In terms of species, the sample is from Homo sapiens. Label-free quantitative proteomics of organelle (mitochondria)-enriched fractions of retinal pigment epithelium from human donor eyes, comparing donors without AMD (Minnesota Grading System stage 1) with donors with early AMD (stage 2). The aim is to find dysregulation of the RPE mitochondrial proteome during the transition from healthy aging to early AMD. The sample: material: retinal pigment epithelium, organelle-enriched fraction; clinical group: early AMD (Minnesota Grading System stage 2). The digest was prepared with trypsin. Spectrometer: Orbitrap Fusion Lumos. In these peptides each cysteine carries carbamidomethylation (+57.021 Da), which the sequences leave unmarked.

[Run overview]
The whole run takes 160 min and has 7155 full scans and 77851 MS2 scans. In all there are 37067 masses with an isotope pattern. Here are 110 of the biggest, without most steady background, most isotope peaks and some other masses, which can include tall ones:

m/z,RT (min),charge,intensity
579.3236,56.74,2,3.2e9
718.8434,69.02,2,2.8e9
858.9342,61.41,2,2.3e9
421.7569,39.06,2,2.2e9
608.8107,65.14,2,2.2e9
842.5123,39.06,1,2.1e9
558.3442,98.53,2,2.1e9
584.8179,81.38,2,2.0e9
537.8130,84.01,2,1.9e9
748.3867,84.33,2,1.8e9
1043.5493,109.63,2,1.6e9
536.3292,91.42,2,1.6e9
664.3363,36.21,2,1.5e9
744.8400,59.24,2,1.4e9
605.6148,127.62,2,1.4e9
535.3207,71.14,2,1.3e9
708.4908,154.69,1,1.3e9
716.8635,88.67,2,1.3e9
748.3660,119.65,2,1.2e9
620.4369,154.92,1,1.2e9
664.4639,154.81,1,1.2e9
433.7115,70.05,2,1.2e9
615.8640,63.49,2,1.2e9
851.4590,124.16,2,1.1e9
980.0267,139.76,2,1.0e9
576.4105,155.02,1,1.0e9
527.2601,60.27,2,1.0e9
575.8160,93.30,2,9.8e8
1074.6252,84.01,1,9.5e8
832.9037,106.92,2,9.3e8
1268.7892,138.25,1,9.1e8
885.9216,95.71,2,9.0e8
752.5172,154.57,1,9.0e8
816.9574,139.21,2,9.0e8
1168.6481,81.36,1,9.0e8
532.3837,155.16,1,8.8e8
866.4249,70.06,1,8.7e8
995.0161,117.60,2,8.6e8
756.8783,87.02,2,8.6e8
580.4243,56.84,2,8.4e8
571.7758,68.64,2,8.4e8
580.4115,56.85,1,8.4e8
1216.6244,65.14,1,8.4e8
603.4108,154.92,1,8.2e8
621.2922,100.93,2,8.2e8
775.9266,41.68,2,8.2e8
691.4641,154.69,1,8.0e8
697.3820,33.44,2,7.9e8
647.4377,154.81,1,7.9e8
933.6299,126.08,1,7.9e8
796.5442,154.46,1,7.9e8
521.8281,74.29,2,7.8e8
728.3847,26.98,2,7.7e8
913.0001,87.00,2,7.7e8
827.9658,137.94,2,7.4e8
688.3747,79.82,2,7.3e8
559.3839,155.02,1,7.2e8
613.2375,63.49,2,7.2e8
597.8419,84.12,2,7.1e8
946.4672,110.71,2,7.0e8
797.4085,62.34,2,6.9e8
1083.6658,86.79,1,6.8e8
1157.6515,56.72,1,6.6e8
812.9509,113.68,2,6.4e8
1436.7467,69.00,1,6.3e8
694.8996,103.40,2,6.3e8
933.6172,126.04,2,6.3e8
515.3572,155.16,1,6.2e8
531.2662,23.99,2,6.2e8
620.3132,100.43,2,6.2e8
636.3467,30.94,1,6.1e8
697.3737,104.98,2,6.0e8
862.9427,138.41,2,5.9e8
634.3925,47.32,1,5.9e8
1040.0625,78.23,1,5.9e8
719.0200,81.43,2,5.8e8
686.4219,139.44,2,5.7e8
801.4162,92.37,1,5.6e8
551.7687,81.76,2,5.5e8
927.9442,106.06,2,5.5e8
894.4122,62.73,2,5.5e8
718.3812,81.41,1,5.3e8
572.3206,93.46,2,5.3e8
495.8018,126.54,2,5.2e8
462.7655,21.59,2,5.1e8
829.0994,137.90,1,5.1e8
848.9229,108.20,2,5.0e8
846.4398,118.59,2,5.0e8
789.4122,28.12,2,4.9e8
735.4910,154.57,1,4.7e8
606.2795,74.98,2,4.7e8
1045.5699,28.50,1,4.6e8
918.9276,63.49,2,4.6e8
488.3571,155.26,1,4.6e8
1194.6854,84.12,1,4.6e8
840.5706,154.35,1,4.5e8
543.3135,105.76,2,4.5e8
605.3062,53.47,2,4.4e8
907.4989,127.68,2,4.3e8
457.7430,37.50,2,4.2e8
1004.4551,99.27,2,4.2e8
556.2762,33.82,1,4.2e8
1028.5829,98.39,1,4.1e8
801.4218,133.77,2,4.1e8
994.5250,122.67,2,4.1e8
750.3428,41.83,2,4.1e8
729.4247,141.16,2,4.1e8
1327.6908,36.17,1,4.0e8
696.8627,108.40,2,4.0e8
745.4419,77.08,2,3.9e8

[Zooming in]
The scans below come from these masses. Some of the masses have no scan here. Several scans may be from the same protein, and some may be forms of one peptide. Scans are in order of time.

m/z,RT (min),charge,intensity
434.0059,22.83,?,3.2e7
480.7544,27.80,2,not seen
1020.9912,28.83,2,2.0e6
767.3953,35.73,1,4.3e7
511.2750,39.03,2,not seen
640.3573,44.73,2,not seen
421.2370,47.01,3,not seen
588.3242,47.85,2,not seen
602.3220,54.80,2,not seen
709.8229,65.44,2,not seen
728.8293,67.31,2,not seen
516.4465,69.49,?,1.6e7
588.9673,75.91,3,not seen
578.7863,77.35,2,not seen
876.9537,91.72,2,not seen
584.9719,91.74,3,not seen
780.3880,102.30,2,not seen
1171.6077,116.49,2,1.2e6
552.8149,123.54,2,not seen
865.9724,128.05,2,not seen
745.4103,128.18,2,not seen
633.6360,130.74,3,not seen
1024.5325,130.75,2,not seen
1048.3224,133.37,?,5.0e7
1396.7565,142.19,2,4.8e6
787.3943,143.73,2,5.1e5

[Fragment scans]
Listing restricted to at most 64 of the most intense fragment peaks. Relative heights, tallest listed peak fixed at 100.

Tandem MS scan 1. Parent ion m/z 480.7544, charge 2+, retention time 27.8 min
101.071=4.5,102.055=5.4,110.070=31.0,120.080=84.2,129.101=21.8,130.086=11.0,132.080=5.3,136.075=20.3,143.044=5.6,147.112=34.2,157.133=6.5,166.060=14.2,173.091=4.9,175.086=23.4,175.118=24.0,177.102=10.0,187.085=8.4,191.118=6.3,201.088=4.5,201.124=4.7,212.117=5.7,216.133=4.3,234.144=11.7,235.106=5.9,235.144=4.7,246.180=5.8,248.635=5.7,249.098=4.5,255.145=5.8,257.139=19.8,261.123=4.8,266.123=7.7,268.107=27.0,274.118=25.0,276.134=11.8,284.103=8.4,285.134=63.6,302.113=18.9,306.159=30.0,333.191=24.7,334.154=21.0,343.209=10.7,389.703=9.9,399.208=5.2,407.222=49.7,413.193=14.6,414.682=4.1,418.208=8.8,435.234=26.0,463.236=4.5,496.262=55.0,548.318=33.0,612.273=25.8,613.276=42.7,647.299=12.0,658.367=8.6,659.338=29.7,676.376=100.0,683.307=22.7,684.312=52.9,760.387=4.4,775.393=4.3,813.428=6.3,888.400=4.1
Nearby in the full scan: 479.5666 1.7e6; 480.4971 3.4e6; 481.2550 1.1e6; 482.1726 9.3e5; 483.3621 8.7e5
Likeliest peptide: FHQLPYR (prob. 99%)
Fragment annotation:
  101.071 immonium Q
  110.070 immonium H
  120.080 immonium F
  136.075 immonium Y
  175.118 y1
  257.139 a2
  261.123 internal-PY
  266.123 internal-HQ
  285.134 b2
  407.222 y6^2
  413.193 b3
  418.208 y3-NH3
  435.234 y3
  548.318 y4
  676.376 y5
  813.428 y6

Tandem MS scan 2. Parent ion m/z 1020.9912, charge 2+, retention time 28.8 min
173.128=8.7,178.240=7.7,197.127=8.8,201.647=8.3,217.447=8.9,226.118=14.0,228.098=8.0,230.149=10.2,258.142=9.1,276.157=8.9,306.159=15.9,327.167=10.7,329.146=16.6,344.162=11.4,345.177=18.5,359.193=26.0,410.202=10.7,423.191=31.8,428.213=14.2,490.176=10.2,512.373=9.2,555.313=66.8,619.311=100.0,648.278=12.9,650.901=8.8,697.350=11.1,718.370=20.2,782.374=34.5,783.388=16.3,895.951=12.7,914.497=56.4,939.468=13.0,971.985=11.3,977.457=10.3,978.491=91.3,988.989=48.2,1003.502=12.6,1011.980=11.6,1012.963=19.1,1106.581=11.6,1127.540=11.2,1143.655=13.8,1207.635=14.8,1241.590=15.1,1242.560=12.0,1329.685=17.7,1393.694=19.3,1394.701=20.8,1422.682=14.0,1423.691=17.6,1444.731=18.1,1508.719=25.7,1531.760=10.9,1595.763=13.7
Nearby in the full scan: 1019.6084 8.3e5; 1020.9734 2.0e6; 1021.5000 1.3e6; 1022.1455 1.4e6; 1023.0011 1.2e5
Likeliest peptide: VSGTTSN(deam)GETKPVYPVM(ox)EK (prob. 98%)
Fragment annotation:
  197.127 internal-PV
  226.118 b3-H2O
  230.149 internal-TK
  258.142 y2-H2O
  276.157 y2
  327.167 b4-H2O
  344.162 internal-PVM(ox)
  345.177 b4
  359.193 y3-CH4SO
  423.191 y3
  428.213 b5-H2O
  555.313 y5-CH4SO
  619.311 y5
  648.278 b7
  697.350 y12^2
  718.370 y6-CH4SO
  782.374 y6
  914.497 y8-CH4SO
  978.491 y8
  988.989 precursor-CH4SO^2
  1011.980 precursor-H2O^2
  1106.581 y9
  1207.635 y10
  1241.590 b13-H2O
  1393.694 y12
  1394.701 y12 iso1
  1422.682 b14
  1423.691 b14 iso1
  1444.731 y13-CH4SO
  1508.719 y13
  1531.760 y14-CH4SO
  1595.763 y14

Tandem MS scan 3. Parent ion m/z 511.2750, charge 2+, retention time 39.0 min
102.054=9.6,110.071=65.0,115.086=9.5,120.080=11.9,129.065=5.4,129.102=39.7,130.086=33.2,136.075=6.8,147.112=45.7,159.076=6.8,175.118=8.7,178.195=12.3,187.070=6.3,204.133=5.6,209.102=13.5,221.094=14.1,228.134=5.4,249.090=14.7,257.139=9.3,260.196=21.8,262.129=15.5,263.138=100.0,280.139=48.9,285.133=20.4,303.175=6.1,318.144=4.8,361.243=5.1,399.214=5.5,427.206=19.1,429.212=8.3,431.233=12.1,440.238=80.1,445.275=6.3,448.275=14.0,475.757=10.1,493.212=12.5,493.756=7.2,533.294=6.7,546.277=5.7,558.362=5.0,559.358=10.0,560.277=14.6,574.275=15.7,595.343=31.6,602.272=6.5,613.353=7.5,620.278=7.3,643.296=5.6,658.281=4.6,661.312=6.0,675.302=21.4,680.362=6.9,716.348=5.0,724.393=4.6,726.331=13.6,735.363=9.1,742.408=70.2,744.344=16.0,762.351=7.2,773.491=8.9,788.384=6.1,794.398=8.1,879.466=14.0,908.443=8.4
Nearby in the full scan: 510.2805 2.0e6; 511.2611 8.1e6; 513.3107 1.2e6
Likeliest peptide: AAHFFSTLK (prob. 99%)
Fragment annotation:
  110.071 immonium H
  115.086 a2
  120.080 immonium F
  129.102 y1-H2O
  130.086 y1-NH3
  147.112 y1
  209.102 internal-AH
  257.139 internal-HF-CO
  260.196 y2
  262.129 b3-H2O
  280.139 b3
  285.133 internal-HF
  361.243 y3
  399.214 a4
  427.206 b4
  431.233 y7-H2O^2
  440.238 y7^2
  448.275 y4
  475.757 y8^2
  546.277 a5
  574.275 b5
  595.343 y5
  643.296 b6-H2O
  661.312 b6
  724.393 y6-H2O
  742.408 y6
  744.344 b7-H2O
  762.351 b7
  879.466 y7

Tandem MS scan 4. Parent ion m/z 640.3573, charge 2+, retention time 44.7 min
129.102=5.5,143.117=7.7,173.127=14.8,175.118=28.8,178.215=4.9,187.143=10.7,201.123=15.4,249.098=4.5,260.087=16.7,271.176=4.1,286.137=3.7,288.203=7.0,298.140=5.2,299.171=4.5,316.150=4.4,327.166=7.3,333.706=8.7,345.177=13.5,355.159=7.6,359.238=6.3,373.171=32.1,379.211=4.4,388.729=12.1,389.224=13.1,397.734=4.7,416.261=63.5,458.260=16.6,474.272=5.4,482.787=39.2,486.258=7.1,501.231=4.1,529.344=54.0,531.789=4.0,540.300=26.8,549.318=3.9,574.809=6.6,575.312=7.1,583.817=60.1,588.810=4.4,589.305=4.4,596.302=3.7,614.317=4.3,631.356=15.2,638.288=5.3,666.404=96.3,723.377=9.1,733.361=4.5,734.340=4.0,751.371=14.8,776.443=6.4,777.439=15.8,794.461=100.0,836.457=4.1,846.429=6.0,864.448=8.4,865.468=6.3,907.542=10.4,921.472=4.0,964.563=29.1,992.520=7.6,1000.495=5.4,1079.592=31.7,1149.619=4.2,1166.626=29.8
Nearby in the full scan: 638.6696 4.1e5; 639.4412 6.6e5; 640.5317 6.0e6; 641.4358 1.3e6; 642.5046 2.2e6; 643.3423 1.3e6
Likeliest peptide: ISDGIQHLGALR (prob. 99%)
Fragment annotation:
  173.127 a2
  175.118 y1
  201.123 b2
  260.087 internal-SDG
  271.176 y2-NH3
  286.137 internal-DGI
  288.203 y2
  298.140 b3-H2O
  299.171 internal-GIQ
  316.150 b3
  333.706 y6^2
  345.177 a4
  355.159 b4-H2O
  359.238 y3
  373.171 b4
  379.211 internal-IQH
  389.224 y7-NH3^2
  397.734 y7^2
  416.261 y4
  458.260 a5
  474.272 y9-NH3^2
  482.787 y9^2
  486.258 b5
  529.344 y5
  531.789 y10-NH3^2
  540.300 y10^2
  574.809 y11-H2O^2
  575.312 y11-H2O^2 iso1
  583.817 y11^2
  596.302 b6-H2O
  614.317 b6
  631.356 precursor-H2O^2
  666.404 y6
  723.377 a7
  733.361 b7-H2O
  734.340 b7-NH3
  751.371 b7
  777.439 y7-NH3
  794.461 y7
  836.457 a8
  864.448 b8
  907.542 y8
  921.472 b9
  964.563 y9
  992.520 b10
  1079.592 y10
  1166.626 y11

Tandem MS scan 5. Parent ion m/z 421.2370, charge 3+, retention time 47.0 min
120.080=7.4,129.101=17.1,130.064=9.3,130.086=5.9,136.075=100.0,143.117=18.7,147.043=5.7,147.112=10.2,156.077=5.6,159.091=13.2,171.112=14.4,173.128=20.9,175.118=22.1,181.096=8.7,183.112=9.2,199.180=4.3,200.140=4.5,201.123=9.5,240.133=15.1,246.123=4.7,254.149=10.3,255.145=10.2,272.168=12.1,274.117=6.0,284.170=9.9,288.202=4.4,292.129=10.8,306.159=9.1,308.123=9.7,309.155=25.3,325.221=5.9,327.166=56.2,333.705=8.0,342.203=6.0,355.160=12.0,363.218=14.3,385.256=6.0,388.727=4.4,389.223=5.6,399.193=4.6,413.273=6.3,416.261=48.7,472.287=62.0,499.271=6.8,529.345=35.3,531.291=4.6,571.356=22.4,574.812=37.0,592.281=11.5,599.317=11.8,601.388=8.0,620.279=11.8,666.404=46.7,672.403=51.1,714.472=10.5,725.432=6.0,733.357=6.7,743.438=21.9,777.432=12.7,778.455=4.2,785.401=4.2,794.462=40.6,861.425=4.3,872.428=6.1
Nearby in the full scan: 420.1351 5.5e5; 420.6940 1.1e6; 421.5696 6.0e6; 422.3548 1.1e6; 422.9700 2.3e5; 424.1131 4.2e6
Relative to scan 4, the neutral mass is about 18.01 Da lighter. Recurring here: scan 4's b2, y1, y2, y4, y5, y6, y6^2 and y7. Moved by the same mass, divided by the ion's charge: that scan's b4 to 355.160, b7 to 733.357, y10^2 to 531.291, y11^2 to 574.812.
Likeliest peptide: ISD(-h2o)GIQHLGALR (prob. 85%)
Fragment annotation:
  173.128 a2
  175.118 y1
  183.112 b2-H2O
  201.123 b2
  288.202 y2
  327.166 a4
  333.705 y6^2
  355.160 b4
  389.223 y7-NH3^2
  416.261 y4
  529.345 y5
  531.291 y10^2
  574.812 y11^2
  666.404 y6
  733.357 b7
  777.432 y7-NH3
  794.462 y7

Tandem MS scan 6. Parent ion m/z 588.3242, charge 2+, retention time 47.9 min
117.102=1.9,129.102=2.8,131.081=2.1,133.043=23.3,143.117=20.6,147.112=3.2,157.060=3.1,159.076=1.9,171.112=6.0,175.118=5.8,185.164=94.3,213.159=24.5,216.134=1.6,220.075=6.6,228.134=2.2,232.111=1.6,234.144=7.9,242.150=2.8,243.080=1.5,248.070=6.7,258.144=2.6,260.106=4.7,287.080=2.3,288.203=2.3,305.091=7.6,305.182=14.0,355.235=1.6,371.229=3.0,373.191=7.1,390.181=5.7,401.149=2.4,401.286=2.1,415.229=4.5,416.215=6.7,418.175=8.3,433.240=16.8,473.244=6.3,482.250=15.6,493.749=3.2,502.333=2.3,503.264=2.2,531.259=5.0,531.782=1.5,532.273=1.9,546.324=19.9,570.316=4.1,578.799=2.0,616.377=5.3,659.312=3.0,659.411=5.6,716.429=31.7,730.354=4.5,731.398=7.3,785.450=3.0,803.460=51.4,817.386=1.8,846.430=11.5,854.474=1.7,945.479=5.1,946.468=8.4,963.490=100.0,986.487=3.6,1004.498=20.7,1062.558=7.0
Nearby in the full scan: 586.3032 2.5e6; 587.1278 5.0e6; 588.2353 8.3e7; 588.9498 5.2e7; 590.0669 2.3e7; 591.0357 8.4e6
Likeliest peptide: LVCSGLLQASK (prob. 99%)
Fragment annotation:
  129.102 y1-H2O
  131.081 internal-AS-CO
  133.043 immonium C(cam)
  147.112 y1
  159.076 internal-AS
  185.164 a2
  213.159 b2
  216.134 y2-H2O
  220.075 internal-CS-CO
  232.111 internal-VC-CO
  234.144 y2
  242.150 internal-LQ
  248.070 internal-CS
  258.144 internal-SGL
  260.106 internal-VC
  287.080 internal-CSG-H2O
  305.091 internal-CSG
  305.182 y3
  355.235 internal-LLQ
  371.229 internal-SGLL
  373.191 b3
  415.229 y4-H2O
  416.215 y4-NH3
  418.175 internal-CSGL
  433.240 y4
  473.244 y9-H2O^2
  482.250 y9^2
  531.782 y10^2
  546.324 y5
  659.411 y6
  716.429 y7
  785.450 y8-H2O
  803.460 y8
  945.479 y9-H2O
  946.468 y9-NH3
  963.490 y9
  1062.558 y10
Probable co-eluting peptide: GLGTDDNTLIR/2 at m/z 587.80, with b2 171.112, y1 175.118, b3 228.134, y2 288.203, y3 401.286, y4 502.333, y5 616.377, y7 846.430, y9 1004.498

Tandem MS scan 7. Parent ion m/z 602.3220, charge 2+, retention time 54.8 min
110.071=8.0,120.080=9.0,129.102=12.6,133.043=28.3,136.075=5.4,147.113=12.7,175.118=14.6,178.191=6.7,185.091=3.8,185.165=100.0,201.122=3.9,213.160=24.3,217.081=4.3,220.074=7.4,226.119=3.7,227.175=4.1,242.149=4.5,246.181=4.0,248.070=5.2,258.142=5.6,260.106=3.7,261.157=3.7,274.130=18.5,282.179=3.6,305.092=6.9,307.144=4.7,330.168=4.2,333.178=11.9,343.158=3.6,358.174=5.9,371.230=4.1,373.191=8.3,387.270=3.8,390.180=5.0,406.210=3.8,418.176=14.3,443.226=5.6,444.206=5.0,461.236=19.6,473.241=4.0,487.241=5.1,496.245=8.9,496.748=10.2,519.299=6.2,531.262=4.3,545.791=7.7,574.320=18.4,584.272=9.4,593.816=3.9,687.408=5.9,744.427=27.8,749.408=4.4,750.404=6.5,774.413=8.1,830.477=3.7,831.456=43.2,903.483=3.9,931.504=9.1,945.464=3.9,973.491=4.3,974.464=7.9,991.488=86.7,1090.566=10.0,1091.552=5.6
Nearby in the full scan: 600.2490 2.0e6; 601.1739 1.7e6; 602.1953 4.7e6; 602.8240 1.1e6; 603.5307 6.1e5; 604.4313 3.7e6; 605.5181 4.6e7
Against scan 6, this peptide measures about 28.00 Da heavier. The peaks in common include scan 6's b2, b3 and y1. Moved by the same mass: scan 6's y3 to 333.178, y4 to 461.236, y5 to 574.320, y6 to 687.408, y7 to 744.427.
Likeliest peptide: LVCSGLLQAS(fo)K (prob. 90%)
Fragment annotation:
  129.102 y1-H2O
  133.043 immonium C(cam)
  147.113 y1
  185.165 a2
  213.160 b2
  220.074 internal-CS-CO
  227.175 internal-LL
  242.149 internal-LQ
  248.070 internal-CS
  258.142 internal-SGL
  260.106 internal-VC
  305.092 internal-CSG
  333.178 y3
  371.230 internal-SGLL
  373.191 b3
  418.176 internal-CSGL
  443.226 y4-H2O
  444.206 y4-NH3
  461.236 y4
  487.241 y9-H2O^2
  496.245 y9^2
  496.748 y9^2 iso1
  574.320 y5
  593.816 precursor-NH3^2
  687.408 y6
  744.427 y7
  831.456 y8
  974.464 y9-NH3
  991.488 y9
  1090.566 y10

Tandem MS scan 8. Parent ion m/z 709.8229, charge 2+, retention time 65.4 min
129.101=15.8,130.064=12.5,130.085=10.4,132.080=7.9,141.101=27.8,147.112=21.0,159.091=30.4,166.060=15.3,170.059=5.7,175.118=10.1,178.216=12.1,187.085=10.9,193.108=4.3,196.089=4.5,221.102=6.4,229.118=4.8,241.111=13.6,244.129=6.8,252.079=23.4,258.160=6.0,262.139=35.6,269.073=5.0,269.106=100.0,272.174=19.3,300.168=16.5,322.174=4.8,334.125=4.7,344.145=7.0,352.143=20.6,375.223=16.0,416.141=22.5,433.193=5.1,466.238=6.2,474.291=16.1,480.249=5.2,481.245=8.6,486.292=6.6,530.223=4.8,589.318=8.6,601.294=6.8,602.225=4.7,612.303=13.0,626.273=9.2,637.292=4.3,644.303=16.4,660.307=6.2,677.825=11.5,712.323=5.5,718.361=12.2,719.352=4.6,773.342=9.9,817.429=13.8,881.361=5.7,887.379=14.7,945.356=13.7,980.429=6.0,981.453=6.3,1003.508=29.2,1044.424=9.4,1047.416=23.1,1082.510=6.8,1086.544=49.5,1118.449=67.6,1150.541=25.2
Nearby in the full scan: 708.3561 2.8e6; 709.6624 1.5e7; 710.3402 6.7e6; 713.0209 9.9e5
Likeliest peptide: MHM(ox)WVEDVLDK (prob. 99%)
Fragment annotation:
  129.101 y1-H2O
  130.085 y1-NH3
  147.112 y1
  159.091 immonium W
  229.118 internal-VE
  241.111 a2
  244.129 y2-H2O
  262.139 y2
  269.106 b2
  344.145 internal-VED
  352.143 b3-CH4SO
  375.223 y3
  416.141 b3
  474.291 y4
  530.223 internal-WVED
  589.318 y5
  602.225 b4
  612.303 y10-CH4SO^2
  637.292 b5-CH4SO
  644.303 y10^2
  677.825 precursor-CH4SO^2
  718.361 y6
  817.429 y7
  881.361 b7-CH4SO
  945.356 b7
  980.429 b8-CH4SO
  1003.508 y8
  1044.424 b8
  1086.544 y9-CH4SO
  1150.541 y9

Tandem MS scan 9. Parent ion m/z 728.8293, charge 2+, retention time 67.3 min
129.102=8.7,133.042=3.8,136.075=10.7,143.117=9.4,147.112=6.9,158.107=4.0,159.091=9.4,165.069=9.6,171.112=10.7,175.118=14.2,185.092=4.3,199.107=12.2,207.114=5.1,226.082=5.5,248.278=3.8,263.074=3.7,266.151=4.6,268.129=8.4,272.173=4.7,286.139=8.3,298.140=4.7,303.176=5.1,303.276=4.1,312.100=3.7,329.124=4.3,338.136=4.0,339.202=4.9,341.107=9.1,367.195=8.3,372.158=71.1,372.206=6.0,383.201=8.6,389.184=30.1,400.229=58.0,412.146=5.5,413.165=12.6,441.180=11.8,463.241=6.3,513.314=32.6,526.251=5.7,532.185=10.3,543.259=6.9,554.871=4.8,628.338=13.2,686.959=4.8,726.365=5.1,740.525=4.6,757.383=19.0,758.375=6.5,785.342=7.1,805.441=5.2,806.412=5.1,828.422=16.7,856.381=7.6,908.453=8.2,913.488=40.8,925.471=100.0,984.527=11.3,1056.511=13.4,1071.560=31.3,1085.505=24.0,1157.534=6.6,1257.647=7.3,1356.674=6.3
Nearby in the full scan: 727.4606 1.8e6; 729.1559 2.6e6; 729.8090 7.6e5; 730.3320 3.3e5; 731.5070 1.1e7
Likeliest peptide: (pyro)-QLM(ox)CPAEDLPQR (prob. 99%)
Fragment annotation:
  133.042 immonium C(cam)
  175.118 y1
  207.114 b2-H2O
  298.140 internal-PAE
  303.176 y2
  339.202 internal-LPQ
  372.158 b3
  383.201 y3-NH3
  400.229 y3
  413.165 internal-PAED
  463.241 y8^2
  513.314 y4
  526.251 internal-PAEDL
  532.185 b4
  543.259 y9^2
  628.338 y5
  757.383 y6
  828.422 y7
  908.453 y8-NH3
  925.471 y8
  1085.505 y9
Probable co-eluting peptide: TPSVSAPLALSCPR/2 at m/z 728.38, with b2 199.107, y2 272.173, b3 286.139, y8 913.488, y9 984.527, y10 1071.560

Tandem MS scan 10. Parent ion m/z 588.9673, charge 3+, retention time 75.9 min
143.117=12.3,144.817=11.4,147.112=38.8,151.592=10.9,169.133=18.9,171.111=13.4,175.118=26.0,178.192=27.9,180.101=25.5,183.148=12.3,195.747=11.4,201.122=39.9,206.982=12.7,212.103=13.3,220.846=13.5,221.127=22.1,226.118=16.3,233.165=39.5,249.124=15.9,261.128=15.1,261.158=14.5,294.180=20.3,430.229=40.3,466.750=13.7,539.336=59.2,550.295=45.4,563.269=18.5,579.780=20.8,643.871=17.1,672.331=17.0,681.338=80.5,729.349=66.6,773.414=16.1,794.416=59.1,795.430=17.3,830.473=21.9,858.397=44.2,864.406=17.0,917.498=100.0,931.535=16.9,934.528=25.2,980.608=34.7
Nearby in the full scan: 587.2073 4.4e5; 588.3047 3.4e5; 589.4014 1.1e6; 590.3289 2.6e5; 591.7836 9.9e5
Likeliest peptide: HEIAVMLLEGGANPDAK (prob. 99%)
Fragment annotation:
  147.112 y1
  201.122 y2-NH3
  226.118 b4^2
  430.229 y4
  550.295 b5
  672.331 y7
  681.338 b6
  729.349 y8
  794.416 b7
  858.397 y9

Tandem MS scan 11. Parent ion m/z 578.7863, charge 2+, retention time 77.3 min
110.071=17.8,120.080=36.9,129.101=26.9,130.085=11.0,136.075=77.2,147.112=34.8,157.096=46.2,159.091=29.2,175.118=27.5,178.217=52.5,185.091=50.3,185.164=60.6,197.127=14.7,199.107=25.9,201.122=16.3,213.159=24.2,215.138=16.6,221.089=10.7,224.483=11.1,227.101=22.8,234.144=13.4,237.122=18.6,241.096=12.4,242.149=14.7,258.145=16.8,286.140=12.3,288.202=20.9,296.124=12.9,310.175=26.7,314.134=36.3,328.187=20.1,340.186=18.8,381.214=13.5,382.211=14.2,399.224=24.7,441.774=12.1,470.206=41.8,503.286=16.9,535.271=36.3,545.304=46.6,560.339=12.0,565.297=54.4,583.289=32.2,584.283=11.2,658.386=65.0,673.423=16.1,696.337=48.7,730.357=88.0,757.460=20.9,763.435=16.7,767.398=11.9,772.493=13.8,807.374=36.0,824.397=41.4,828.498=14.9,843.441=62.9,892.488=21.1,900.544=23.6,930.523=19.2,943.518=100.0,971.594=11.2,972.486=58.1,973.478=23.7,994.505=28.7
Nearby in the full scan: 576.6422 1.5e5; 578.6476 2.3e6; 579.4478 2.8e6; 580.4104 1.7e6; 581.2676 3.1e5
Likeliest peptide: SPELFLCYK (prob. 99%)
Fragment annotation:
  120.080 immonium F
  129.101 y1-H2O
  130.085 y1-NH3
  136.075 immonium Y
  147.112 y1
  157.096 a2
  185.091 b2
  286.140 a3
  296.124 b3-H2O
  310.175 y2
  314.134 b3
  340.186 internal-PEL
  470.206 y3
  503.286 internal-ELFL
  535.271 y8^2
  583.289 y4
  730.357 y5
  843.441 y6
  972.486 y7
Probable co-eluting peptide: WAQVLTALQK/2 at m/z 579.34, with y5 560.339, y6 673.423, y7 772.493, y8 900.544

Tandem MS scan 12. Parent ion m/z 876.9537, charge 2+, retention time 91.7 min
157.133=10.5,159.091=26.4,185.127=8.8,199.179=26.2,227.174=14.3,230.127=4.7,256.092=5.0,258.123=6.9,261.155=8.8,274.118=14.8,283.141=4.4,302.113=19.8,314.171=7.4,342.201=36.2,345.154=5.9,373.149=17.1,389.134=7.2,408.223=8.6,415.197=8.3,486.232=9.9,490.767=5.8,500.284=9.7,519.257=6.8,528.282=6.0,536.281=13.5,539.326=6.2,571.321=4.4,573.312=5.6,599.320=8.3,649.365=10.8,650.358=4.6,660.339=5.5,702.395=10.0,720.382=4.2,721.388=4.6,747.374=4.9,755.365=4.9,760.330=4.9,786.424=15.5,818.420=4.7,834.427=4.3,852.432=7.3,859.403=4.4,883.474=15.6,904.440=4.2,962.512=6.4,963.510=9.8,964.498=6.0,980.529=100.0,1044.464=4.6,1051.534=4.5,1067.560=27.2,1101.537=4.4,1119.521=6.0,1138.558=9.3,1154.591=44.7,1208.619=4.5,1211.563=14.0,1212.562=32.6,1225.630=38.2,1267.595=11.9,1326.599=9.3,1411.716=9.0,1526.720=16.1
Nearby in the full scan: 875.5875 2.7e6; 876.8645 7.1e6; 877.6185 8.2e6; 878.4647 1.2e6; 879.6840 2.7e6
Likeliest peptide: LLDWASSPPHLQFNK (prob. 99%)
Fragment annotation:
  159.091 immonium W
  199.179 a2
  227.174 b2
  230.127 internal-WA-CO
  258.123 internal-WA
  261.155 y2
  274.118 internal-DW-CO
  302.113 internal-DW
  342.201 b3
  345.154 internal-WAS
  373.149 internal-DWA
  408.223 y3
  415.197 internal-LDW
  486.232 internal-LDWA
  490.767 y8^2
  500.284 a4
  519.257 y4-NH3
  528.282 b4
  536.281 y4
  571.321 a5
  573.312 internal-PPHLQ
  599.320 b5
  649.365 y5
  720.382 internal-PPHLQF
  755.365 b7-H2O
  786.424 y6
  883.474 y7
  963.510 y8-NH3
  980.529 y8
  1067.560 y9
  1154.591 y10
  1225.630 y11
  1411.716 y12
  1526.720 y13

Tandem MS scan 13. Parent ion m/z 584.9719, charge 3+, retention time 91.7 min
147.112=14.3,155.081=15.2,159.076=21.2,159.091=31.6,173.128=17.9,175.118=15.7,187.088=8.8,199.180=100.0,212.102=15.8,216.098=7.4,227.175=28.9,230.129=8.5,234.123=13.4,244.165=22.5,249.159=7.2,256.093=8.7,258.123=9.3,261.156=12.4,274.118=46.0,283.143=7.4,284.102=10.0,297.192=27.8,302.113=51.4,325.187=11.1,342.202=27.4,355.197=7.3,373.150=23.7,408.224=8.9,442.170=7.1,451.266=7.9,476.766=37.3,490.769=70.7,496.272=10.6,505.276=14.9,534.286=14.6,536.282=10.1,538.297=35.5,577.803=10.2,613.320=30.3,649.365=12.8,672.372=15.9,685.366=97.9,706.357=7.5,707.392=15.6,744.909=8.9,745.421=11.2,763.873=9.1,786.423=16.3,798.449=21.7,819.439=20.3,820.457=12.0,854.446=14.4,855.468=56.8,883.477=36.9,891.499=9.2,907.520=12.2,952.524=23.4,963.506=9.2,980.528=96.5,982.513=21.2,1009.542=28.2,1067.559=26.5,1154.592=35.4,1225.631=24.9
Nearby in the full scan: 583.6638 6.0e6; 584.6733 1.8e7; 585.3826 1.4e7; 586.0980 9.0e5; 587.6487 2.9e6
The same neutral mass as scan 12, in a different charge state and at about the same time. The peaks in common include that scan's y5, y6, y7, y8, y8^2, y9, y10 and y11.
Likeliest peptide: LLDWASSPPHLQFNK (prob. 99%)
Fragment annotation:
  147.112 y1
  159.076 internal-AS
  159.091 immonium W
  199.180 a2
  227.175 b2
  230.129 internal-WA-CO
  258.123 internal-WA
  261.156 y2
  274.118 internal-DW-CO
  302.113 internal-DW
  325.187 y5^2
  342.202 b3
  373.150 internal-DWA
  408.224 y3
  490.769 y8^2
  534.286 y9^2
  536.282 y4
  577.803 y10^2
  613.320 y11^2
  649.365 y5
  706.357 y12^2
  763.873 y13^2
  786.423 y6
  883.477 y7
  963.506 y8-NH3
  980.528 y8
  1067.559 y9
  1154.592 y10
  1225.631 y11

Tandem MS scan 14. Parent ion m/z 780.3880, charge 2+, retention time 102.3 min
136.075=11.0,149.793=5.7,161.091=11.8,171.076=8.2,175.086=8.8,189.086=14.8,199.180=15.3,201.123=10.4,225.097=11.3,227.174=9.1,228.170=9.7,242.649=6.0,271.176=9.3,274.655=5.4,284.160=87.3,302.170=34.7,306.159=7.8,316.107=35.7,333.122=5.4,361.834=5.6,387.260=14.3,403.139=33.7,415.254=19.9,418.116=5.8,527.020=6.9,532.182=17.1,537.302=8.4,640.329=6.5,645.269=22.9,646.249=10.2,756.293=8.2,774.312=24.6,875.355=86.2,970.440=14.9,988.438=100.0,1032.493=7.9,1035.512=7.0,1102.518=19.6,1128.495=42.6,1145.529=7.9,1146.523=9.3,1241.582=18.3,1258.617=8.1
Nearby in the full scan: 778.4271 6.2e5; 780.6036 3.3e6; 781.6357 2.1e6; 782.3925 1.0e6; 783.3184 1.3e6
Likeliest peptide: TSLLRLTELESHC selected as M+1 (prob. 90%)
Fragment annotation:
  161.091 a2
  171.076 b2-H2O
  189.086 b2
  199.180 internal-LL-CO
  201.123 internal-SL
  225.097 internal-SH
  227.174 internal-LL
  284.160 b3-H2O
  302.170 b3
  316.107 y2
  387.260 a4
  403.139 y3
  415.254 b4
  532.182 y4
  645.269 y5
  756.293 y6-H2O
  774.312 y6
  875.355 y7
  988.438 y8

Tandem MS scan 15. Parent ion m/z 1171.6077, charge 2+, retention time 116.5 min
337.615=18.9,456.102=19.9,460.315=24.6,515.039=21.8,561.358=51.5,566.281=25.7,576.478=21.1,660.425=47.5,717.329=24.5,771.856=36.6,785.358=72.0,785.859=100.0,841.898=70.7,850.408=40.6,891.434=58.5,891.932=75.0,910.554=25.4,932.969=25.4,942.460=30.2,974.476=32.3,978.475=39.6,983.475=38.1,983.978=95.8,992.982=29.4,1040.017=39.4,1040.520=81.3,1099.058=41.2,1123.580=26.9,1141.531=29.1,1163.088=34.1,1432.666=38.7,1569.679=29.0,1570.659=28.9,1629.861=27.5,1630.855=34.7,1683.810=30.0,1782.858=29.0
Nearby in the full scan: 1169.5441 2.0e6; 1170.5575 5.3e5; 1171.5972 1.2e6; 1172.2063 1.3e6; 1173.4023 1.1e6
Likeliest peptide: PPIEEFHQYYQHIVTTLVK (prob. 99%)
Fragment annotation:
  460.315 y4
  561.358 y5
  566.281 b5
  660.425 y6
  785.358 b12^2
  785.859 b12^2 iso1
  841.898 b13^2
  850.408 b7
  891.434 b14^2
  891.932 b14^2 iso1
  978.475 b8
  983.475 b16-H2O^2
  983.978 b16-NH3^2
  1040.017 b17-H2O^2
  1040.520 b17-NH3^2
  1141.531 b9
  1163.088 precursor-NH3^2
  1432.666 b11
  1629.861 y13
  1630.855 y13 iso1

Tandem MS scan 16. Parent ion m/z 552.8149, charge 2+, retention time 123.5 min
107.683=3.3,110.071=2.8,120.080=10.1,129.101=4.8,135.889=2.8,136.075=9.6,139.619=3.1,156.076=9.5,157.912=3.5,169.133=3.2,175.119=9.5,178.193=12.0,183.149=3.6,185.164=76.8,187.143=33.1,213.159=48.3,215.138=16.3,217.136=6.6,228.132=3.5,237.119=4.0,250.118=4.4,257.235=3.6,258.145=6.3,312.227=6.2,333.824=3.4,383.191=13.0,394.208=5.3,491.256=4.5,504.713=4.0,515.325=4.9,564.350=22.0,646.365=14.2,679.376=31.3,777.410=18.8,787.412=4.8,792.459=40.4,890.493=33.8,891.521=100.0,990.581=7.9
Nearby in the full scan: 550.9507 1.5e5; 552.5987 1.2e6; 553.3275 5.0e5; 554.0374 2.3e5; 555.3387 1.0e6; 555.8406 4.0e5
Likeliest peptide: TILMMLLNR (prob. 99%)
Fragment annotation:
  175.119 y1
  187.143 a2
  215.138 b2
  515.325 y4
  646.365 y5
  777.410 y6
  890.493 y7
Probable co-eluting peptide: LVVLDYIIR/2 at m/z 552.34, with b2 213.159, b3 312.227, y4 564.350, y5 679.376, y6 792.459, y7 891.521

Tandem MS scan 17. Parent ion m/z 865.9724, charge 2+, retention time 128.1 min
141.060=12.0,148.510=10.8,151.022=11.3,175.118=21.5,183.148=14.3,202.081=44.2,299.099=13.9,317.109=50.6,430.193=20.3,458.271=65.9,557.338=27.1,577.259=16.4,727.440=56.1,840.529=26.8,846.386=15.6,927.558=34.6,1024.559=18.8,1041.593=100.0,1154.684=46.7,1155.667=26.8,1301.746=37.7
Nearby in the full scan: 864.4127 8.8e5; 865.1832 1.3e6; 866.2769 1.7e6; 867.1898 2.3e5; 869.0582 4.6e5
Likeliest peptide: NSDLFINSIGIVPSVR (prob. 99%)
Fragment annotation:
  175.118 y1
  202.081 b2
  299.099 b3-H2O
  317.109 b3
  430.193 b4
  458.271 y4
  557.338 y5
  577.259 b5
  727.440 y7
  840.529 y8
  927.558 y9
  1041.593 y10
  1154.684 y11
  1301.746 y12

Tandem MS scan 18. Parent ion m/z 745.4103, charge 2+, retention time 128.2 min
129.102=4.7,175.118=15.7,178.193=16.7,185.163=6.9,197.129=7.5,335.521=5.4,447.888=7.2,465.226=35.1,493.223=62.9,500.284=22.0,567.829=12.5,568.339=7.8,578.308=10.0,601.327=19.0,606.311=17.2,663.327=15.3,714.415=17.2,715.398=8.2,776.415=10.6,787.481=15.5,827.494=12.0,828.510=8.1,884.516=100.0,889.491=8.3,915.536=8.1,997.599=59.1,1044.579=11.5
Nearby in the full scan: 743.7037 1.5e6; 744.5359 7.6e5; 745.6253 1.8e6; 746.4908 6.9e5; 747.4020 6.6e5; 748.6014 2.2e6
Likeliest peptide: (pyro)-QLMHLGLLTPVER (prob. 99%)
Fragment annotation:
  175.118 y1
  197.129 a2
  465.226 a4
  493.223 b4
  500.284 y4
  567.829 y10^2
  578.308 a5
  601.327 y5
  606.311 b5
  663.327 b6
  714.415 y6
  776.415 b7
  827.494 y7
  884.516 y8
  889.491 b8
  997.599 y9

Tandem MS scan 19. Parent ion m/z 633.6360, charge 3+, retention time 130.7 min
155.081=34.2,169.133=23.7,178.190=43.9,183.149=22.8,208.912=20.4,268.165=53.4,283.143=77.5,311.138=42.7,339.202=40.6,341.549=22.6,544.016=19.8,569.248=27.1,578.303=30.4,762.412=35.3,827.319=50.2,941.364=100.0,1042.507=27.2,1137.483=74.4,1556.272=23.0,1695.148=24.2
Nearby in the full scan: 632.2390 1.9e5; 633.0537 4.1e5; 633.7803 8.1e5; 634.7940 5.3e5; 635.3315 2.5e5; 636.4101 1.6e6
Likeliest peptide: FYLPGLAPVNFCDEEK (prob. 90%)
Fragment annotation:
  155.081 internal-PG
  268.165 internal-LPG
  283.143 a2
  311.138 b2
  339.202 internal-PGLA
  569.248 y9^2
  578.303 b5
  762.412 b7
  827.319 y6
  941.364 y7
  1137.483 y9

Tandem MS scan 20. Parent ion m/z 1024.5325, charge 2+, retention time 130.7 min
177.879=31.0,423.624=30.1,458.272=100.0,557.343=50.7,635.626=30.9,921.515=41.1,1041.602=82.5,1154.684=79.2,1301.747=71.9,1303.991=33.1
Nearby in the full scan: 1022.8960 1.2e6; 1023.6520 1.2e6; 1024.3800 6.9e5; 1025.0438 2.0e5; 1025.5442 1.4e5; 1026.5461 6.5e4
Relative to scan 17, the neutral mass is about 317.12 Da heavier. Recurring here: scan 17's y4, y5, y10, y11 and y12.
Likeliest peptide: TTDNSDLFINSIGIVPSVR (prob. 90%)
Fragment annotation:
  458.272 y4
  557.343 y5
  1041.602 y10
  1154.684 y11
  1301.747 y12

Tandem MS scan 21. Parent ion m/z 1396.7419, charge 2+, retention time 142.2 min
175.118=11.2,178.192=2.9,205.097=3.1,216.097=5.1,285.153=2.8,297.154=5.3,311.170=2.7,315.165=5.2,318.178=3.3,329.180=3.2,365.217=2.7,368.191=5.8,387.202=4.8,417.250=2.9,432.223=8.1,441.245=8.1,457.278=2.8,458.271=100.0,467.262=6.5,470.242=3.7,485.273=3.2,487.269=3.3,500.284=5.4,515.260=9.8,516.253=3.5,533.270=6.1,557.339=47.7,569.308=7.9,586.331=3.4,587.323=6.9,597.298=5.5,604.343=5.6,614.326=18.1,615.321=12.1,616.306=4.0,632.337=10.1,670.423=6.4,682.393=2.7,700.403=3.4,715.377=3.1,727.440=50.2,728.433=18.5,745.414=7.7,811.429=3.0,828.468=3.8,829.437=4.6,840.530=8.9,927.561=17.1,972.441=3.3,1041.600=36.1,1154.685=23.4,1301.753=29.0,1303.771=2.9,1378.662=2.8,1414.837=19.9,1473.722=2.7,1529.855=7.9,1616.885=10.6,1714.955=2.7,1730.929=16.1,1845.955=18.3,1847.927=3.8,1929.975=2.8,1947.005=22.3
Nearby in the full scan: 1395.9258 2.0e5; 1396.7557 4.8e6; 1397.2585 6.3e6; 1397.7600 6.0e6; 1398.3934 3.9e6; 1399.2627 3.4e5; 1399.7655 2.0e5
Compared with scan 20, this peptide measures about 744.42 Da heavier. Recurring here: scan 20's y4, y5, y10, y11 and y12.
Likeliest peptide: FGLNTVLTTDNSDLFINSIGIVPSVR (prob. 99%)
Fragment annotation:
  175.118 y1
  205.097 b2
  216.097 internal-NT
  285.153 internal-GLN
  297.154 internal-NTV-H2O
  311.170 internal-LNT-H2O
  315.165 internal-NTV
  318.178 b3
  329.180 internal-LNT
  432.223 b4
  441.245 y4-NH3
  458.271 y4
  515.260 b5-H2O
  533.270 b5
  557.339 y5
  604.343 a6
  614.326 b6-H2O
  615.321 b6-NH3
  632.337 b6
  670.423 y6
  727.440 y7
  745.414 b7
  828.468 b8-H2O
  829.437 b8-NH3
  840.530 y8
  927.561 y9
  1041.600 y10
  1154.685 y11
  1301.753 y12
  1378.662 b13
  1414.837 y13
  1473.722 b14-H2O
  1529.855 y14
  1616.885 y15
  1730.929 y16
  1845.955 y17
  1847.927 b17-H2O
  1929.975 y18-NH3
  1947.005 y18

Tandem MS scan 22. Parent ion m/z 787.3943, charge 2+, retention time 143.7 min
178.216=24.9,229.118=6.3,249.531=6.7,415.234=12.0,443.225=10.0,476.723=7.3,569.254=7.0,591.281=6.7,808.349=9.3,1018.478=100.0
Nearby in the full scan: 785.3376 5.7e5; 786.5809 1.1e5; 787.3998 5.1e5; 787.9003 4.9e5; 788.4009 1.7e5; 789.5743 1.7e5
Likeliest peptide: (pyro)-QAFLLPICEAAAMR (prob. 60%)
Fragment annotation:
  415.234 a4
  443.225 b4
  808.349 y7
  1018.478 y9

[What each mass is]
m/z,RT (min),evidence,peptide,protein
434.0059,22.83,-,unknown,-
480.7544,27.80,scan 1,FHQLPYR,LETMD1
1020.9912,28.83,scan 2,VSGTTSN(deam)GETKPVYPVM(ox)EK,SLC6A13
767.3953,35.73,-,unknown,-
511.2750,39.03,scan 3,AAHFFSTLK,AGK
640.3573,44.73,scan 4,ISDGIQHLGALR,SLC6A13
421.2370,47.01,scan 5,ISD(-h2o)GIQHLGALR,SLC6A13
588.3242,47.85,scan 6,LVCSGLLQASK,PCYOX1
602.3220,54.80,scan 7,LVCSGLLQAS(fo)K,PCYOX1
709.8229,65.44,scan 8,MHM(ox)WVEDVLDK,PCYOX1
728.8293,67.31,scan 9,(pyro)-QLM(ox)CPAEDLPQR,SLC6A13
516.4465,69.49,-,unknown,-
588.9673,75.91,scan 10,HEIAVMLLEGGANPDAK,PSMD10
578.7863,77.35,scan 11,SPELFLCYK,DENND4C
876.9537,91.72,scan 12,LLDWASSPPHLQFNK,PAQR4
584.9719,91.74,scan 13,LLDWASSPPHLQFNK,PAQR4
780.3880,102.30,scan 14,TSLLRLTELESHC selected as M+1,SLC6A13
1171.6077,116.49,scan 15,PPIEEFHQYYQHIVTTLVK,PCYOX1
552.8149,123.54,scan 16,TILMMLLNR,CUL9
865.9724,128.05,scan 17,NSDLFINSIGIVPSVR,PCYOX1
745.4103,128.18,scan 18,(pyro)-QLMHLGLLTPVER,DENND4C
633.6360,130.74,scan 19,FYLPGLAPVNFCDEEK,TM9SF2
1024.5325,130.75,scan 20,TTDNSDLFINSIGIVPSVR,PCYOX1
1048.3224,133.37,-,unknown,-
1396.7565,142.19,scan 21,FGLNTVLTTDNSDLFINSIGIVPSVR,PCYOX1
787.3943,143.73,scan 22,(pyro)-QAFLLPICEAAAMR (uncertain),"RALGAPA1, if the peptide is right"

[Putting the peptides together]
- Scans 2, 4, 5, 9 and 14: 4 peptides of Sodium- and chloride-dependent GABA transporter 2 (SLC6A13, Q9NSD5). These scans cover residues 5-23, 194-205, 566-577 and 590-602 of its 602 residues.
- Scans 6, 7, 8, 15, 17, 20 and 21: 6 peptides of Prenylcysteine oxidase 1 (PCYOX1, Q9UHG3). These scans cover residues 152-162, 256-266, 331-349 and 365-390 of its 505 residues.
- Scans 11 and 18: 2 peptides of DENN domain-containing protein 4C (DENND4C, Q5VZ89). These scans cover residues 82-90 and 288-300 of its 1909 residues.